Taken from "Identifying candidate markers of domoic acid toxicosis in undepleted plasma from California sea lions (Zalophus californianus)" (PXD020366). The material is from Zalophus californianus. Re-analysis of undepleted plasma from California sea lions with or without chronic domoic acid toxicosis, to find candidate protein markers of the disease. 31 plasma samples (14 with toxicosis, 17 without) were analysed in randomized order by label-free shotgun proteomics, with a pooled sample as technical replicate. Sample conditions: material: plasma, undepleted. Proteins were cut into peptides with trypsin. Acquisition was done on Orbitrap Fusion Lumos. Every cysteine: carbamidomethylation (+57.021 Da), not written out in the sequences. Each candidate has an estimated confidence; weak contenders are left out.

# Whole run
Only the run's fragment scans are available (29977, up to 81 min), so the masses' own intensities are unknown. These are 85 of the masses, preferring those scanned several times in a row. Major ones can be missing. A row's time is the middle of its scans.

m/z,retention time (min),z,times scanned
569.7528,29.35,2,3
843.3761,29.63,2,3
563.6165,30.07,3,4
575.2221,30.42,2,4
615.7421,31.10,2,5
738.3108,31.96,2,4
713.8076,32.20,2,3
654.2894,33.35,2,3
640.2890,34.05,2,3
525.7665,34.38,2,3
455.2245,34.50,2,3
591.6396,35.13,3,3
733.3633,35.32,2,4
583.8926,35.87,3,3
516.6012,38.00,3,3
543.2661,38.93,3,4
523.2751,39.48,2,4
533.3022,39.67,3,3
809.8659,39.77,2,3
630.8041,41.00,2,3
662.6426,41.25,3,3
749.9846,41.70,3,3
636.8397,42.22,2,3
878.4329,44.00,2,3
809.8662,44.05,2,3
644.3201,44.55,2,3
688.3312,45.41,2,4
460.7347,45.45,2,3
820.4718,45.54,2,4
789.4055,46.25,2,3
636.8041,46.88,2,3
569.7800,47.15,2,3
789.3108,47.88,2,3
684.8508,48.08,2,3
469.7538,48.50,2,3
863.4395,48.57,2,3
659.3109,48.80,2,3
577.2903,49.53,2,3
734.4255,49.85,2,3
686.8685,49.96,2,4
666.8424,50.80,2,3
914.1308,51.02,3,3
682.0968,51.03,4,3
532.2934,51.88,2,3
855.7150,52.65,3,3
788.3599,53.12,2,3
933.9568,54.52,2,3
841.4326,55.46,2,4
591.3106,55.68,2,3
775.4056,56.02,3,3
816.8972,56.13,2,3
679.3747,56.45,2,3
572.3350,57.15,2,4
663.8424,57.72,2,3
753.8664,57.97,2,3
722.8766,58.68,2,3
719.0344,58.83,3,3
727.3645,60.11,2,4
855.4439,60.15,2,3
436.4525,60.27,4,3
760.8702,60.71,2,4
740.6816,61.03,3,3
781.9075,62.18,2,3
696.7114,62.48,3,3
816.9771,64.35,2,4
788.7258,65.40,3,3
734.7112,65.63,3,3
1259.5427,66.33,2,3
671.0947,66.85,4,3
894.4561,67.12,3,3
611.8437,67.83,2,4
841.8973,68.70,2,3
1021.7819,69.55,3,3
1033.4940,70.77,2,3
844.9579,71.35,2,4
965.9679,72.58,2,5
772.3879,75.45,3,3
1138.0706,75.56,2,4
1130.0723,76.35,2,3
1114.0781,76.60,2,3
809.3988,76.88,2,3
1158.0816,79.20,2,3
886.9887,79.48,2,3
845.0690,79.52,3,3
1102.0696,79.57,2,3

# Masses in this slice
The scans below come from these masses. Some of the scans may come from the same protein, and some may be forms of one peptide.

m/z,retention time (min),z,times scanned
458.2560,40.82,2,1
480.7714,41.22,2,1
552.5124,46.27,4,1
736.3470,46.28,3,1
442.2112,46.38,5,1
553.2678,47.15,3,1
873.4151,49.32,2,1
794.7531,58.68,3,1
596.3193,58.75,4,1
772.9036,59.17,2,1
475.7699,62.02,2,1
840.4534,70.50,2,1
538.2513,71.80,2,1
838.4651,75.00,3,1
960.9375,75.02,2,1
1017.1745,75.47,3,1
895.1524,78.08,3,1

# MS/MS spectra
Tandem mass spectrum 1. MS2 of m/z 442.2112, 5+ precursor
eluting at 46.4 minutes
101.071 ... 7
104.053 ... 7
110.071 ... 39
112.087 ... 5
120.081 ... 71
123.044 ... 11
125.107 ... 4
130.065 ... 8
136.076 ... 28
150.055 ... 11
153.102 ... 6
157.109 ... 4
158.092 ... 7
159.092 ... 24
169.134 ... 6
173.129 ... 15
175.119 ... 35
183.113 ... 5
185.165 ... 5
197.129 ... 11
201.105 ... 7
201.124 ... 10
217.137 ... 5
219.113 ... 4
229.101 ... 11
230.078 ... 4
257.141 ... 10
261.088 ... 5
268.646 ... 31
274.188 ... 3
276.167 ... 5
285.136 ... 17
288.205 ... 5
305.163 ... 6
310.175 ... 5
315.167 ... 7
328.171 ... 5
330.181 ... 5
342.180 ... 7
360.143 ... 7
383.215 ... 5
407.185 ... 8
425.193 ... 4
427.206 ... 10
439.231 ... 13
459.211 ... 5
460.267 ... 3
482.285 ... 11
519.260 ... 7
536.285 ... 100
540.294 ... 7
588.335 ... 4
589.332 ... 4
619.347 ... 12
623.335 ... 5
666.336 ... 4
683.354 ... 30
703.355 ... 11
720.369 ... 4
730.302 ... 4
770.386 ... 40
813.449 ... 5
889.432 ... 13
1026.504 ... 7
Proposed sequence: VPMMLQDTQHHWYLHDR [99%]
Source protein: Kallistatin (SERPINA4, A0A6J2B954)
Assignments:
ion	m/z
imm. Q	101.071
imm. M	104.053
imm. H	110.071
imm. R-17	112.087
imm. Y	136.076
y1-18	157.109
y1-17	158.092
imm. W	159.092
a2	169.134
y1	175.119
b2	197.129
b3	328.171
int. PMM	360.143
y3	427.206
b4	459.211
y4	540.294
y5	703.355
y6	889.432
y7	1026.504

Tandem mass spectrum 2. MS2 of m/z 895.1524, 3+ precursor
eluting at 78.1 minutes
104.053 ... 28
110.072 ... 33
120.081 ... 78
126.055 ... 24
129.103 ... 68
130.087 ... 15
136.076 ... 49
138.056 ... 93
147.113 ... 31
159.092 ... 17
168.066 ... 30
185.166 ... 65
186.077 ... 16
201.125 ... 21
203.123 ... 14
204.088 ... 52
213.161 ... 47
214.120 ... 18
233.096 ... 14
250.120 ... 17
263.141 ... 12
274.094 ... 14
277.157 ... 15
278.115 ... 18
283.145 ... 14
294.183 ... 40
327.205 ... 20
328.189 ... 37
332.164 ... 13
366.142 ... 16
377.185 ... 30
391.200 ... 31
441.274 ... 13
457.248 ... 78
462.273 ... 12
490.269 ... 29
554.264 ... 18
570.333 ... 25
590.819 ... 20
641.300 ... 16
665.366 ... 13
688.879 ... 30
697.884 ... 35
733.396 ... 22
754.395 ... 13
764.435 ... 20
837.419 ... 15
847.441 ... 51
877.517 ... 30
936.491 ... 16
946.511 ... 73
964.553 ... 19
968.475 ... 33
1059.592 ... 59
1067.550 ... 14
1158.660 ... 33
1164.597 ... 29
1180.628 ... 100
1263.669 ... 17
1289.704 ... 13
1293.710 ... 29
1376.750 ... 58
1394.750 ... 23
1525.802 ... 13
Proposed sequence: IVDLVSHLSTDITMVLVNYIYFK [99%]
Source protein: Kallistatin (SERPINA4, A0A6J2B954)
Assignments:
ion	m/z
imm. M	104.053
imm. H	110.072
imm. F	120.081
y1-18	129.103
y1-17	130.087
imm. Y	136.076
y1	147.113
a2	185.166
int. LS	201.125
b2	213.161
int. VN	214.120
int. TM	233.096
int. NY-28	250.120
y2-17	277.157
int. NY	278.115
y2	294.183
int. LVN	327.205
b3	328.189
int. TMV	332.164
int. VNY	377.185
int. NYI	391.200
b4	441.274
y3	457.248
int. LVNY	490.269
int. NYIY	554.264
y4	570.333
b11^2	590.819
b13-18^2	688.879
b13^2	697.884
y5	733.396
b14-18^2	754.395
b7	764.435
y6	847.441
b8	877.517
y7	946.511
b9	964.553
y8	1059.592
y9	1158.660
b11	1180.628
y10	1289.704
b12	1293.710
b13-18	1376.750
b13	1394.750
b14	1525.802

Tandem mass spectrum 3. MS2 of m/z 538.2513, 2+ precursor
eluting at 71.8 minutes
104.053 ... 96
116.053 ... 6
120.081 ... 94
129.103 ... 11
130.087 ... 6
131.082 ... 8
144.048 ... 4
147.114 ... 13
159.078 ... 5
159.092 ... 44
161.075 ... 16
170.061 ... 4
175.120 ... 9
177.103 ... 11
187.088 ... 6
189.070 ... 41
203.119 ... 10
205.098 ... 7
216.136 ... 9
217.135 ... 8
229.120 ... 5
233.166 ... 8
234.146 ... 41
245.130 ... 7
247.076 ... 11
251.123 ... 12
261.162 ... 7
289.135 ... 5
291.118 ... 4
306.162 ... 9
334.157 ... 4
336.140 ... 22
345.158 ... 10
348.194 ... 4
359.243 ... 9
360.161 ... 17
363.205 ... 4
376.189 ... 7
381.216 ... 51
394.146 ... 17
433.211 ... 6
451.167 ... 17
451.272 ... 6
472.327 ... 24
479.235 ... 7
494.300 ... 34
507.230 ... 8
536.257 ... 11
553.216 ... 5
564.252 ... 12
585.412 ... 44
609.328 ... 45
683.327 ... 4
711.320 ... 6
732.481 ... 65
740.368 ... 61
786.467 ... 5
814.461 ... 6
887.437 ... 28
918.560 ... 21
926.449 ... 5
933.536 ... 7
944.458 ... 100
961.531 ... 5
Proposed sequence: MGFMDLFSK [99%]
Source protein: Kallistatin (SERPINA4, A0A6J2B954)
Assignments:
ion	m/z
imm. M	104.053
imm. F	120.081
y1-18	129.103
y1-17	130.087
y1	147.114
a2	161.075
int. GF-28	177.103
b2	189.070
int. GF	205.098
y2-18	216.136
int. DL	229.120
int. LF-28	233.166
y2	234.146
int. MD	247.076
int. LF	261.162
b3	336.140
int. LFS	348.194
int. MDL	360.161
y3-18	363.205
int. DLF	376.189
y3	381.216
int. FMD	394.146
int. GFMD	451.167
y4	494.300
int. FMDL	507.230
y5	609.328
y6	740.368
y7	887.437
y8-18	926.449
y8	944.458
Looks chimeric with: SAWFLIALR, charge 2, m/z 538.82; its peaks: b2 159.078, y1 175.120, b3 345.158, y3 359.243, y4 472.327, y5 585.412, y6 732.481, y7 918.560

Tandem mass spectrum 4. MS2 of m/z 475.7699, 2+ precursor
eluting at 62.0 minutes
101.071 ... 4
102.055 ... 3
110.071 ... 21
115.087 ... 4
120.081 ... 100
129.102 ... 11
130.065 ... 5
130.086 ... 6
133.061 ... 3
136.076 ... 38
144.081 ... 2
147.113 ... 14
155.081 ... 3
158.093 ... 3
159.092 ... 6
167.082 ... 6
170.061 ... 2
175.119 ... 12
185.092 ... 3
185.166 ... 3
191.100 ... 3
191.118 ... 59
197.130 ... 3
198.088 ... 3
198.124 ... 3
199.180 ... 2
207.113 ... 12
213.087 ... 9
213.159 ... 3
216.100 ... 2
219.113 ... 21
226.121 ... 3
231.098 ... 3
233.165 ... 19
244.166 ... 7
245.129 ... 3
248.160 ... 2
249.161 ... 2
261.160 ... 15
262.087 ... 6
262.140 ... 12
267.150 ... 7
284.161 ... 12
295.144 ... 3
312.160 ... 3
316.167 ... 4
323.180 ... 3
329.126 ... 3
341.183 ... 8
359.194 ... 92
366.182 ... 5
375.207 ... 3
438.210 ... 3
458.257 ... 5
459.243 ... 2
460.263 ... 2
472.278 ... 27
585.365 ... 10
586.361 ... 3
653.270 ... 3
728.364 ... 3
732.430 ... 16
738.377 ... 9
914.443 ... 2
Proposed sequence: AFFILPDK [99%]
Source protein: Kallistatin (SERPINA4, A0A6J2B954)
Assignments:
ion	m/z
imm. F	120.081
y1-18	129.102
y1-17	130.086
y1	147.113
int. PD-28	185.092
a2	191.118
int. PD	213.087
b2	219.113
int. FI-28	233.165
int. FI	261.160
y2	262.140
int. FF-28	267.150
int. FF	295.144
y3-18	341.183
y3	359.194
b3	366.182
y4	472.278
y5	585.365
y6	732.430

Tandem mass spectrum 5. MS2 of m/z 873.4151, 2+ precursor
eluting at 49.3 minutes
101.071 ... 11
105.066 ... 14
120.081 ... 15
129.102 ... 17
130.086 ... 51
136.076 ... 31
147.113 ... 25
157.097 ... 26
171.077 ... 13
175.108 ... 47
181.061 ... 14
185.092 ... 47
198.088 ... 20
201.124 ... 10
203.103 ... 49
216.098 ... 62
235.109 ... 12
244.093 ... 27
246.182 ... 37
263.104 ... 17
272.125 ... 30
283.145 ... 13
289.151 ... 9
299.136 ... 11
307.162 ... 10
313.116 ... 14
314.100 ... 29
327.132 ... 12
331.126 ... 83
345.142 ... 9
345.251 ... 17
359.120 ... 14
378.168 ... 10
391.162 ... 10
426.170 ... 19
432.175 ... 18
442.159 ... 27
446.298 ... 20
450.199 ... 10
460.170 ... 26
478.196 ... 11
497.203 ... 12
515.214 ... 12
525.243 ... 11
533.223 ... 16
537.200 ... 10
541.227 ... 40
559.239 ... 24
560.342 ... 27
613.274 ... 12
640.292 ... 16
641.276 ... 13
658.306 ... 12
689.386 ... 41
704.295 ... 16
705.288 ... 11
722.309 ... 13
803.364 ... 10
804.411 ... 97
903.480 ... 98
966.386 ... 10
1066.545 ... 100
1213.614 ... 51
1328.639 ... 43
Proposed sequence: TTSQDFYVDENTVVK [99%]
Source protein: Kallistatin (SERPINA4, A0A6J2B954)
Assignments:
ion	m/z
imm. Q	101.071
imm. F	120.081
y1-18	129.102
y1-17	130.086
imm. Y	136.076
y1	147.113
a2	175.108
b2-18	185.092
int. SQ-18	198.088
int. TV	201.124
b2	203.103
int. SQ	216.098
int. DF-28	235.109
int. QD	244.093
y2	246.182
int. DF	263.104
b3-18	272.125
int. SQD-18	313.116
int. ENT-18	327.132
int. SQD	331.126
int. ENT	345.142
y3	345.251
int. DEN	359.120
int. YVD	378.168
int. QDF	391.162
int. DFY	426.170
int. TSQD	432.175
y4	446.298
int. DENT	460.170
int. SQDF	478.196
b5-18	515.214
b5	533.223
y5	560.342
y6	689.386
y7	804.411
y8	903.480
y9	1066.545
y10	1213.614
y11	1328.639

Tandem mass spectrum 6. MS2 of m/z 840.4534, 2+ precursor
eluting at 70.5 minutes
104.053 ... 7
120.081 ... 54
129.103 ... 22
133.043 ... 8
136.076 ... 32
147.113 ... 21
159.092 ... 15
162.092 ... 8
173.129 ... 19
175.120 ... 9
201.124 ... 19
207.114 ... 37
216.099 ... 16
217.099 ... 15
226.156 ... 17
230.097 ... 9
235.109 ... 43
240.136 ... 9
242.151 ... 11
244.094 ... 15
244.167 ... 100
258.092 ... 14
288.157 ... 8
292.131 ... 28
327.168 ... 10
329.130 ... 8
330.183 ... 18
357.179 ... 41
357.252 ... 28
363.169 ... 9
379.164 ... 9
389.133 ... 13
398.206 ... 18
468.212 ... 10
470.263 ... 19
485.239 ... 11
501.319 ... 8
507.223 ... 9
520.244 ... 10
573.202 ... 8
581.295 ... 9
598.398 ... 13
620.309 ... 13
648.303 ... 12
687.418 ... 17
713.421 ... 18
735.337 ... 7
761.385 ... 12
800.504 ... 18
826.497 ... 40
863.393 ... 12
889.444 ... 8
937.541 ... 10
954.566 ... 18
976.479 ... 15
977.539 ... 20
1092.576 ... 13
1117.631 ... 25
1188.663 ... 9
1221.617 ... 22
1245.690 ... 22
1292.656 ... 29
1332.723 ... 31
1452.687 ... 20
Proposed sequence: FSISGAYQLDQILPK [99%]
Source protein: Kallistatin (SERPINA4, A0A6J2B954)
Assignments:
ion	m/z
imm. F	120.081
y1-18	129.103
imm. Y	136.076
y1	147.113
int. SI-28	173.129
int. SI	201.124
a2	207.114
int. SGA	216.099
b2-18	217.099
y2-18	226.156
b2	235.109
int. QL	242.151
int. DQ	244.094
y2	244.167
int. SIS	288.157
int. YQ	292.131
b3-18	330.183
int. QLD	357.179
y3	357.252
int. AYQ	363.169
int. SGAY	379.164
int. LDQI	470.263
int. QLDQ	485.239
int. YQLD	520.244
y5	598.398
y6	713.421
y8-17	937.541
y8	954.566
y9	1117.631
y10	1188.663
y11	1245.690
y12	1332.723

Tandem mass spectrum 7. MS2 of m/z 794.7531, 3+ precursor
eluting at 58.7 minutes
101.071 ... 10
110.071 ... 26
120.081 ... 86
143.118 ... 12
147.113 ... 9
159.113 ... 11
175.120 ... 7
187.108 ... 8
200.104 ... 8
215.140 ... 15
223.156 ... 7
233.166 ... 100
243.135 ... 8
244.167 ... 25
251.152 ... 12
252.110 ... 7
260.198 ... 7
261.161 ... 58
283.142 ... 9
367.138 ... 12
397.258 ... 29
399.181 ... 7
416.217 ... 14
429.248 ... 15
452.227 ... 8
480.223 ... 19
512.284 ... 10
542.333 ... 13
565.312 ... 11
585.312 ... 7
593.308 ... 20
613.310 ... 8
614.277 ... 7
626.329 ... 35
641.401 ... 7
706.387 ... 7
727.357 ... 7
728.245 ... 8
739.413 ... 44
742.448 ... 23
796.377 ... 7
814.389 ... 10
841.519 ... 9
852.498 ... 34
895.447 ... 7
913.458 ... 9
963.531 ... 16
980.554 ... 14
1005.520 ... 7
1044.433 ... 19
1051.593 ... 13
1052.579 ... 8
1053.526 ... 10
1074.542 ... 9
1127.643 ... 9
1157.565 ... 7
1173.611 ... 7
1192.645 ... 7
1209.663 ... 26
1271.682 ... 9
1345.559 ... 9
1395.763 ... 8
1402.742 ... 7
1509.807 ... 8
Proposed sequence: LFLTNFHNSVGTAQLINDHIK [99%]
Source protein: Kallistatin (SERPINA4, A0A6J2B954)
Assignments:
ion	m/z
imm. Q	101.071
imm. H	110.071
imm. F	120.081
y1	147.113
int. SV-28	159.113
int. SV	187.108
int. AQ	200.104
int. LT	215.140
int. HI-28	223.156
a2	233.166
int. HI	251.152
int. HN	252.110
y2	260.198
b2	261.161
int. NDH	367.138
y3	397.258
int. NFH	399.181
int. INDH	480.223
y4	512.284
y5	626.329
y6	739.413
y7	852.498
y8-17	963.531
y8	980.554
y9	1051.593
b19-17^2	1053.526
b9	1074.542
b10	1173.611
y11-17	1192.645
y11	1209.663
y13	1395.763
y14	1509.807

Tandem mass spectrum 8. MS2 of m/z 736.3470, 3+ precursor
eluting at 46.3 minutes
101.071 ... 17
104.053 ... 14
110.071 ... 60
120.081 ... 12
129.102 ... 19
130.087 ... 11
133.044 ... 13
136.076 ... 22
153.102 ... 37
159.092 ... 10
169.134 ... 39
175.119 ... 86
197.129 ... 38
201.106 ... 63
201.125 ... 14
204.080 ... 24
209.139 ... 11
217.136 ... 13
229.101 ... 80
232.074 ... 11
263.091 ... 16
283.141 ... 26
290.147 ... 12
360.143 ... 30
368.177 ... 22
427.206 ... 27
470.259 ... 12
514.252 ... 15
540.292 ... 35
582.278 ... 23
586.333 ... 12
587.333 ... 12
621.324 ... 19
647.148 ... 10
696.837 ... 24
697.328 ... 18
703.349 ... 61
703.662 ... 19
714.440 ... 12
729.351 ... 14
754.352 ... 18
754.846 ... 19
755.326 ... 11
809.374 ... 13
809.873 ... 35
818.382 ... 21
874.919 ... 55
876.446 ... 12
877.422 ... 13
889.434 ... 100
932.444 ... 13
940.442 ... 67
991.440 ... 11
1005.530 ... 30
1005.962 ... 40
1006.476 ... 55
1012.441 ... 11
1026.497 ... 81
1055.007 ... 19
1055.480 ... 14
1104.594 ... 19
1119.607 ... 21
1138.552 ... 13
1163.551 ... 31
The same neutral mass as scan 1, at another charge and at about the same time. Recurring here: scan 1's b2, y1, y3, y4, y5, y6 and y7.
Proposed sequence: VPMMLQDTQHHWYLHDR [99%]
Source protein: Kallistatin (SERPINA4, A0A6J2B954)
Assignments:
ion	m/z
imm. Q	101.071
imm. M	104.053
imm. H	110.071
imm. Y	136.076
imm. W	159.092
a2	169.134
y1	175.119
b2	197.129
int. PM-28	201.106
int. PM	229.101
int. MM	263.091
y2	290.147
int. PMM	360.143
y3	427.206
y4	540.292
y8^2	582.278
y10^2	696.837
y5	703.349
y11^2	754.352
y12-18^2	809.374
y12-17^2	809.873
y12^2	818.382
y13^2	874.919
y6	889.434
y14^2	940.442
y15^2	1005.962
y7	1026.497
y8	1163.551

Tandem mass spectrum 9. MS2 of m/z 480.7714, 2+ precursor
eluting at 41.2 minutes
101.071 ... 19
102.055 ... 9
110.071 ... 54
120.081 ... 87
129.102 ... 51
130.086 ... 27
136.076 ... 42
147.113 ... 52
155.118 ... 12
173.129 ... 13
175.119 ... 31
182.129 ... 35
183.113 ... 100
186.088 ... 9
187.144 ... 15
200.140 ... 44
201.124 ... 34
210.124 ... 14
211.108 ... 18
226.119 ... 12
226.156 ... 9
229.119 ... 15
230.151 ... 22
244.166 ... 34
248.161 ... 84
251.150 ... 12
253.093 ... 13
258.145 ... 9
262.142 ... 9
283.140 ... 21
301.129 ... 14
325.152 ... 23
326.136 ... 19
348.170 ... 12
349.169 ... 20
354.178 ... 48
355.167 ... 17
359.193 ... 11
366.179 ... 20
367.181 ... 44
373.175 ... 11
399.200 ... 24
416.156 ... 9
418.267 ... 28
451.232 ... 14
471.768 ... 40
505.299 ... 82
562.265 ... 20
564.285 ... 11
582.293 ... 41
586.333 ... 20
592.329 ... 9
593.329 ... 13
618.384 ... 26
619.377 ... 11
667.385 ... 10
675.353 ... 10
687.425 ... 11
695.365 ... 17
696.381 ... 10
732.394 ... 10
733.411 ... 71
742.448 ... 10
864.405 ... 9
Proposed sequence: QVDLSGITK [99%]
Source protein: Kallistatin (SERPINA4, A0A6J2B954)
Assignments:
ion	m/z
a1	101.071
y1-18	129.102
y1-17	130.086
y1	147.113
a2	200.140
y4-17^2	201.124
b2-18	210.124
b2-17	211.108
y2-18	230.151
y2	248.161
int. LSG	258.145
b3-18	325.152
b3-17	326.136
int. SGIT	359.193
int. DLSG	373.175
y4	418.267
p-18^2	471.768
y5	505.299
b6-18	582.293
y6	618.384
y7	733.411

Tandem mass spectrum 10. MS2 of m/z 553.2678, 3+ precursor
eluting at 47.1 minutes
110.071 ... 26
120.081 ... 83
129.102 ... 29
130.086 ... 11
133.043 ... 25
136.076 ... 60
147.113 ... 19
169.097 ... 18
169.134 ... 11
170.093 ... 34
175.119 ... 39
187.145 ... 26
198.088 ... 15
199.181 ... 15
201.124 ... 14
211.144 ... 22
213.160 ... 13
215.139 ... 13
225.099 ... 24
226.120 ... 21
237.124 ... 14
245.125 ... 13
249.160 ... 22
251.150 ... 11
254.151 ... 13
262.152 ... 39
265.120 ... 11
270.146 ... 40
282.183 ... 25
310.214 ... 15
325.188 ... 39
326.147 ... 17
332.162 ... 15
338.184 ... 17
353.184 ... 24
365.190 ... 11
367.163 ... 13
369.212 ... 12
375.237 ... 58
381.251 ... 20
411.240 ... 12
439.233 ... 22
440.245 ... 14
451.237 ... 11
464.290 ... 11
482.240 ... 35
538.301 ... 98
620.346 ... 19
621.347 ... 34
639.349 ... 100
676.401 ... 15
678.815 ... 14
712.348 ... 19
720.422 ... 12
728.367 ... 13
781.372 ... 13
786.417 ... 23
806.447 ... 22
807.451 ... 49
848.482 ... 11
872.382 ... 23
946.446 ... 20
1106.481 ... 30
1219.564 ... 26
Proposed sequence: LTSHLCCFTYISR [99%]
Source protein: Regakine-1-like (LOC113939711, A0A6J2FQ28)
Assignments:
ion	m/z
imm. H	110.071
imm. F	120.081
imm. C(cam)	133.043
imm. Y	136.076
y1	175.119
a2	187.145
int. IS	201.124
b2	215.139
int. SH	225.099
int. TY-28	237.124
y2-17	245.125
int. HL	251.150
y2	262.152
int. TY	265.120
int. TSH	326.147
int. SHL	338.184
y3	375.237
b4	439.233
y4	538.301
y5	639.349
y10^2	678.815
b6	712.348
y6	786.417
b7	872.382
y7	946.446
y8	1106.481
y9	1219.564

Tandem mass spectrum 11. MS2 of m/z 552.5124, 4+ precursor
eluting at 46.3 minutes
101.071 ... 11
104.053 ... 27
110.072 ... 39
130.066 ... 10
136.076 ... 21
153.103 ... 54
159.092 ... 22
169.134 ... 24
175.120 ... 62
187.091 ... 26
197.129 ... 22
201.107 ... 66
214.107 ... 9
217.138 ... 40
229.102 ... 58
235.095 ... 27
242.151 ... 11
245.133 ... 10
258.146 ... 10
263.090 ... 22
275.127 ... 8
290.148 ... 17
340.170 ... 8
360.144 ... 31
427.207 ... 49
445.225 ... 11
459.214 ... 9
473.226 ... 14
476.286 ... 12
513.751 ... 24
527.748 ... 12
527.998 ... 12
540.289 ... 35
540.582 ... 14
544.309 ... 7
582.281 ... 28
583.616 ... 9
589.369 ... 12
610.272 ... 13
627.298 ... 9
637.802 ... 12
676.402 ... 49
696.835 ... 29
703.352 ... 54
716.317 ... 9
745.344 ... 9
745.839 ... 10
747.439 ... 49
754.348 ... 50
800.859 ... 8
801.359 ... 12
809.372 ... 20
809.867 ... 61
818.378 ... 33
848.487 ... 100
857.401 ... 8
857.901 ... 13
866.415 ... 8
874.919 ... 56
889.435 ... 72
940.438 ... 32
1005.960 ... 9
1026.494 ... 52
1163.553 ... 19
Same neutral mass as scan 1, in a different charge state and at about the same time. Recurring here: that scan's b2, b4, y1, y3, y4, y5, y6 and y7.
Proposed sequence: VPMMLQDTQHHWYLHDR [99%]
Source protein: Kallistatin (SERPINA4, A0A6J2B954)
Assignments:
ion	m/z
imm. Q	101.071
imm. M	104.053
imm. H	110.072
imm. Y	136.076
imm. W	159.092
a2	169.134
y1	175.120
b2	197.129
int. PM-28	201.107
y3^2	214.107
int. ML-28	217.138
int. PM	229.102
int. MM-28	235.095
int. LQ	242.151
int. ML	245.133
int. MM	263.090
int. HH	275.127
y2	290.148
int. PMM	360.144
y3	427.207
y6^2	445.225
b4	459.214
int. PMML	473.226
y7^2	513.751
y16^4	527.748
y16^4 iso1	527.998
y4	540.289
y8^2	582.281
y13^3	583.616
y14^3	627.298
y9-17^2	637.802
y10^2	696.835
y5	703.352
int. PMMLQD	716.317
y11-18^2	745.344
y11-17^2	745.839
y11^2	754.348
y12-18^2	809.372
y12-17^2	809.867
y12^2	818.378
y13-17^2	866.415
y13^2	874.919
y6	889.435
y14^2	940.438
y15^2	1005.960
y7	1026.494
y8	1163.553

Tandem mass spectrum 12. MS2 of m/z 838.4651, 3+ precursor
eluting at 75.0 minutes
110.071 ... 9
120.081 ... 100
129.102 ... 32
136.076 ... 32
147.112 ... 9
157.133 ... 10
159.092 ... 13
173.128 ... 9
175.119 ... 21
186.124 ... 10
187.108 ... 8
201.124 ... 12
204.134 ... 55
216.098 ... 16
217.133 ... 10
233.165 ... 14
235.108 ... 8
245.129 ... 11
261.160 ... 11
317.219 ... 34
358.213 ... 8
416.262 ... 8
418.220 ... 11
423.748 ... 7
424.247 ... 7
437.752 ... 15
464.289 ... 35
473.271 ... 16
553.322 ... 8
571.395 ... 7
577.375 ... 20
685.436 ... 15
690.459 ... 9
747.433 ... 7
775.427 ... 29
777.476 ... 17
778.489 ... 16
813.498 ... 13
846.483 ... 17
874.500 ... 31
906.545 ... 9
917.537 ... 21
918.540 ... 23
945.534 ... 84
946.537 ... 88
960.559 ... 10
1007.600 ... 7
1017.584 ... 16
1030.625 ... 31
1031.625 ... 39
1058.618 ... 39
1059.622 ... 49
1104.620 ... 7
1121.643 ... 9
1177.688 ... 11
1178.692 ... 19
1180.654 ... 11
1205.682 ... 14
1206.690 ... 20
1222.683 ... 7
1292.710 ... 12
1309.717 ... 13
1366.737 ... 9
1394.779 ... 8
Proposed sequence: FNRPFLVAIFSTNTQSILFLGK [99%]
Source protein: Kallistatin (SERPINA4, A0A6J2B954)
Assignments:
ion	m/z
imm. F	120.081
y1-18	129.102
y1	147.112
int. SI-28	173.128
y2-18	186.124
y2-17	187.108
int. SI	201.124
y2	204.134
int. TN	216.098
int. PF-28	217.133
int. FL-28	233.165
int. FS	235.108
int. PF	245.129
int. FL	261.160
y3	317.219
int. PFL	358.213
b3	418.220
b7^2	437.752
y4	464.289
b8^2	473.271
y5	577.375
y6	690.459
a6	747.433
b6	775.427
y7	777.476
b7	874.500
y17-18^2	917.537
b8	945.534
b8 iso1	946.537
a9	1030.625
a9 iso1	1031.625
b9	1058.618
b9 iso1	1059.622
a10	1177.688
b10	1205.682
b10 iso1	1206.690
b11	1292.710

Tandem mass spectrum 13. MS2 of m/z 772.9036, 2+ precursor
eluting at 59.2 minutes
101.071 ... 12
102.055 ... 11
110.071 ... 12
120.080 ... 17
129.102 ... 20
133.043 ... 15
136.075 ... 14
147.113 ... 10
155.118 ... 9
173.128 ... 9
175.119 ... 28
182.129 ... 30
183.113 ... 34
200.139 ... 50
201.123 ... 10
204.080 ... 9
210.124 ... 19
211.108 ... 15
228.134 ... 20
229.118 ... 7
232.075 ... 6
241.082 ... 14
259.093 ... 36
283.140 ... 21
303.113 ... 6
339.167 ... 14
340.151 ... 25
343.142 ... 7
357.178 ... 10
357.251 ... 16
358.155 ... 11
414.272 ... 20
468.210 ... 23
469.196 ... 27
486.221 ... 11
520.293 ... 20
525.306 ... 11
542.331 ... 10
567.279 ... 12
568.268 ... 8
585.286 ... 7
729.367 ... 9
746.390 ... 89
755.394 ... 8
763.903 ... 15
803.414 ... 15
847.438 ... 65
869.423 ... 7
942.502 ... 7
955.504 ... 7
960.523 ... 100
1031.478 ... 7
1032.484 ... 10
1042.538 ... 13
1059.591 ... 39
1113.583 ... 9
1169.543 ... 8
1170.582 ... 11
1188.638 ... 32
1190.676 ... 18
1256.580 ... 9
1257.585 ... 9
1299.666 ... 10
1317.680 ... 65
Proposed sequence: QVEEVLTPEMLTR [99%]
Source protein: Kallistatin (SERPINA4, A0A6J2B954)
Assignments:
ion	m/z
a1	101.071
imm. E	102.055
y1	175.119
a2	200.139
int. VE-28	201.123
b2-18	210.124
b2-17	211.108
b2	228.134
int. VE	229.118
int. EE-18	241.082
int. EE	259.093
b3-18	339.167
b3-17	340.151
b3	357.178
b4-18	468.210
b4-17	469.196
b4	486.221
y4	520.293
b5-18	567.279
b5-17	568.268
b5	585.286
y6-17	729.367
y6	746.390
p-18^2	763.903
y7	847.438
y8-18	942.502
y8	960.523
y9	1059.591
y10	1188.638
y11-18	1299.666
y11	1317.680

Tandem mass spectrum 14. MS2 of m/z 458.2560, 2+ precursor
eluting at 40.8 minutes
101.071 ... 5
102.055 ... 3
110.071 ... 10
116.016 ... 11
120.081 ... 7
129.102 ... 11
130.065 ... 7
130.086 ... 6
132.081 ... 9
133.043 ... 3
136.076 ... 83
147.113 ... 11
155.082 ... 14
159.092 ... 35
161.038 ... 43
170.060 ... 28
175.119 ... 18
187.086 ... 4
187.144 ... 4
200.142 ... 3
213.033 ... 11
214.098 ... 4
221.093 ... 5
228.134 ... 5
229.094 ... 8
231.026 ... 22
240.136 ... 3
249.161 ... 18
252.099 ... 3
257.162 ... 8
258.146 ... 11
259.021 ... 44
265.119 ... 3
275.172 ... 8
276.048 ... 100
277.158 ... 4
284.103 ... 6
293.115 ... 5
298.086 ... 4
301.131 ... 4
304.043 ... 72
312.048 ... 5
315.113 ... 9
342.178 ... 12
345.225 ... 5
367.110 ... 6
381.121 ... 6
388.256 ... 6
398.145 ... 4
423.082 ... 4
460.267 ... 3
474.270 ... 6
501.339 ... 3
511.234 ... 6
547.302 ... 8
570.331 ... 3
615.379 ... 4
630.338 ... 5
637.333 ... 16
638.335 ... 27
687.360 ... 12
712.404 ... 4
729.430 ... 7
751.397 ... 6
Proposed sequence: WNNLLQK [90%]
Source protein: Kallistatin (SERPINA4, A0A6J2B954)
Assignments:
ion	m/z
imm. Q	101.071
y1-18	129.102
y1-17	130.086
y1	147.113
imm. W	159.092
y2-18	257.162
y2-17	258.146
y2	275.172
b2-17	284.103
b2	301.131
y3	388.256
b3-17	398.145
y4	501.339
b4-17	511.234
y5	615.379
y6-17	712.404
y6	729.430
b6-18	751.397

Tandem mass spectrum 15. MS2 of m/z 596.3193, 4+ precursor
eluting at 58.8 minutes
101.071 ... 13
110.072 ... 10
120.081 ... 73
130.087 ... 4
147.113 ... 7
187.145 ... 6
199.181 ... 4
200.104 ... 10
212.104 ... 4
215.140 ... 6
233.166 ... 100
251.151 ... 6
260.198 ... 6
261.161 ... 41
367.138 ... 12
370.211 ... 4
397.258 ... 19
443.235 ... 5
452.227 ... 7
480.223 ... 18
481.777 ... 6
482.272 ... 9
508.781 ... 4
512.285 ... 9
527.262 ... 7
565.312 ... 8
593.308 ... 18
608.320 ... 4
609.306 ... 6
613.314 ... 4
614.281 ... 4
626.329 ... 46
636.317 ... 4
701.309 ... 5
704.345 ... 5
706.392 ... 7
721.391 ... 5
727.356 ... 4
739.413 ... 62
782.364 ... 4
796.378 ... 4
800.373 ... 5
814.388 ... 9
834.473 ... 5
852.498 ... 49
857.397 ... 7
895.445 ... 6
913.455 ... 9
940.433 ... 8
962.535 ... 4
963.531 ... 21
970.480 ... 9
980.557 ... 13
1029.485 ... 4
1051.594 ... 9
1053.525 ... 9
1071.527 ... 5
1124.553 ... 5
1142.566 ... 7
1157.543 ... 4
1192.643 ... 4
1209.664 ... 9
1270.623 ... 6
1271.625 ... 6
Same neutral mass as scan 7, at another charge and at about the same time. The peaks in common include scan 7's y3, y4, y5, y6, y7, y8, y9 and y11.
Proposed sequence: LFLTNFHNSVGTAQLINDHIK [99%]
Source protein: Kallistatin (SERPINA4, A0A6J2B954)
Assignments:
ion	m/z
imm. Q	101.071
imm. H	110.072
imm. F	120.081
y1-17	130.087
y1	147.113
int. LT-28	187.145
int. AQ	200.104
int. LT	215.140
a2	233.166
int. HI	251.151
y2	260.198
b2	261.161
int. NDH	367.138
y6^2	370.211
y3	397.258
int. INDH	480.223
y8-18^2	481.777
y8-17^2	482.272
y4	512.285
y5-18	608.320
y5-17	609.306
y5	626.329
y6	739.413
y7	852.498
y8-17	963.531
b8-17	970.480
y8	980.557
y9	1051.594
b19-17^2	1053.525
y11-17	1192.643
y11	1209.664

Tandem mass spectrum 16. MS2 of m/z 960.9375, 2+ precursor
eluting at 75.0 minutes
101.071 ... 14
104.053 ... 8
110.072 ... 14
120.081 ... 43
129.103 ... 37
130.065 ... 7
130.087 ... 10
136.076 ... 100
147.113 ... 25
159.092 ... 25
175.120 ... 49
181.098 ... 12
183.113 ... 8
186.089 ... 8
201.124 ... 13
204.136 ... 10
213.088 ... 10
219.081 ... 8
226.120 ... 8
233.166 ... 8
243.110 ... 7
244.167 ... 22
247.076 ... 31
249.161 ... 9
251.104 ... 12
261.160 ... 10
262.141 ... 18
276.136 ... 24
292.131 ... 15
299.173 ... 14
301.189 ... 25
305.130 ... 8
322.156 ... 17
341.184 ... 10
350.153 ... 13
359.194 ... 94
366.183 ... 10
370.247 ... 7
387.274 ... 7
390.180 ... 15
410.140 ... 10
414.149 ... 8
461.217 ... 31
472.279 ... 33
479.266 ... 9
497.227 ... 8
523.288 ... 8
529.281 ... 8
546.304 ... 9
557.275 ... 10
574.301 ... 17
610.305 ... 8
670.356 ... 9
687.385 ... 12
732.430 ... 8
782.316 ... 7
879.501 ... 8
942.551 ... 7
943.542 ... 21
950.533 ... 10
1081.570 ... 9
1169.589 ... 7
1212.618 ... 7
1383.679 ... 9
Relative to scan 4, the neutral mass is about 970.34 Da heavier. Shared peaks include scan 4's y1, y2, y3, y4 and y6.
Proposed sequence: MDYQGNMMAFFILPDK [99%]
Source protein: Kallistatin (SERPINA4, A0A6J2B954)
Assignments:
ion	m/z
imm. Q	101.071
imm. M	104.053
imm. F	120.081
y1-18	129.103
y1-17	130.087
imm. Y	136.076
y1	147.113
int. QG	186.089
int. PD	213.088
a2	219.081
int. FI-28	233.166
b2	247.076
int. FI	261.160
y2	262.141
int. YQ	292.131
y3-18	341.184
int. MAF	350.153
y3	359.194
int. AFF	366.183
b3	410.140
y4	472.279
int. AFFI	479.266
int. MAFF	497.227
y6	732.430
y7	879.501
y8	950.533
y9	1081.570
y10	1212.618
y12	1383.679

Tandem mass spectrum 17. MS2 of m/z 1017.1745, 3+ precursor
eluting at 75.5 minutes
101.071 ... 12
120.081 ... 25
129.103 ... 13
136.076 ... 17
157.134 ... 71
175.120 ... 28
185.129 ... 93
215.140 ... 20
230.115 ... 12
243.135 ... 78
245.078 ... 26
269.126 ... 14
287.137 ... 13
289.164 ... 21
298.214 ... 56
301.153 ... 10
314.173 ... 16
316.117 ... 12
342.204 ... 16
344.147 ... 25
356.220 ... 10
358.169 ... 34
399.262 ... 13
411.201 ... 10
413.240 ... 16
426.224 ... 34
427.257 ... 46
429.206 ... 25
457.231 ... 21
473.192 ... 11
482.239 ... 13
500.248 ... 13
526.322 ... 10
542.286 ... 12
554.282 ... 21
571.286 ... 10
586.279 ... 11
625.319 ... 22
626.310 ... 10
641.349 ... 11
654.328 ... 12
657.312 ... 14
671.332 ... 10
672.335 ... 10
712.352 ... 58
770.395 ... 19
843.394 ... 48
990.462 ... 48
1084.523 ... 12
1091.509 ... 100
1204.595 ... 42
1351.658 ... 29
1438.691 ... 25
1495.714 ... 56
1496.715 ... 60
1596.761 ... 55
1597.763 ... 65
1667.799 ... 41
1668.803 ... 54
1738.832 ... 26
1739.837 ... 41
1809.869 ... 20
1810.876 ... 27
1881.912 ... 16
Proposed sequence: AILEVDEIGTQAAAATGSFITFMSAQHNR [99%]
Source protein: Kallistatin (SERPINA4, A0A6J2B954)
Assignments:
ion	m/z
imm. Q	101.071
imm. F	120.081
a2	157.134
y1	175.120
b2	185.129
int. IT	215.140
int. TQ	230.115
int. LE	243.135
int. DE	245.078
int. GTQ-18	269.126
int. GTQ	287.137
y2	289.164
b3	298.214
int. TQA	301.153
int. LEV	342.204
int. EVD	344.147
int. ILE	356.220
a4	399.262
y3	426.224
b4	427.257
int. LEVD	457.231
int. EVDE	473.192
b5	526.322
y4	554.282
y5	625.319
b6	641.349
y6	712.352
b7	770.395
y7	843.394
y8	990.462
y9	1091.509
y10	1204.595
y11	1351.658
y12	1438.691
y13	1495.714
y13 iso1	1496.715
y14	1596.761
y14 iso1	1597.763
y15	1667.799
y15 iso1	1668.803
y16	1738.832
y16 iso1	1739.837
y17	1809.869
y17 iso1	1810.876

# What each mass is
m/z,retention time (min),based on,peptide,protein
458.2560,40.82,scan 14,WNNLLQK,SERPINA4
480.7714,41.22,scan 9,QVDLSGITK,SERPINA4
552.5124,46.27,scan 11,VPMMLQDTQHHWYLHDR,SERPINA4
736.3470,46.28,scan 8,VPMMLQDTQHHWYLHDR,SERPINA4
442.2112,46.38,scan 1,VPMMLQDTQHHWYLHDR,SERPINA4
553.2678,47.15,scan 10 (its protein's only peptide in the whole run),LTSHLCCFTYISR,Regakine-1-like (A0A6J2FQ28) (rests on one peptide)
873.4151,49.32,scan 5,TTSQDFYVDENTVVK,SERPINA4
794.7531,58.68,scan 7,LFLTNFHNSVGTAQLINDHIK,SERPINA4
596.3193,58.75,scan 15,LFLTNFHNSVGTAQLINDHIK,SERPINA4
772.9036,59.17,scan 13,QVEEVLTPEMLTR,SERPINA4
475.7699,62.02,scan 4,AFFILPDK,SERPINA4
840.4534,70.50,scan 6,FSISGAYQLDQILPK,SERPINA4
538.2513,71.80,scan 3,MGFMDLFSK,SERPINA4
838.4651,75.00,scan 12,FNRPFLVAIFSTNTQSILFLGK,SERPINA4
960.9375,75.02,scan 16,MDYQGNMMAFFILPDK,SERPINA4
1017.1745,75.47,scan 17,AILEVDEIGTQAAAATGSFITFMSAQHNR,SERPINA4
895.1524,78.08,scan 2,IVDLVSHLSTDITMVLVNYIYFK,SERPINA4

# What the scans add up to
- Scans 1, 2, 3, 4, 5, 6, 7, 8, 9, 11, 12, 13, 14, 15, 16 and 17: 13 peptides of Kallistatin (SERPINA4, A0A6J2B954). These scans cover residues 167-187, 194-216, 228-259, 268-283, 288-307, 321-353, 366-394 and 399-420 of its 427 residues.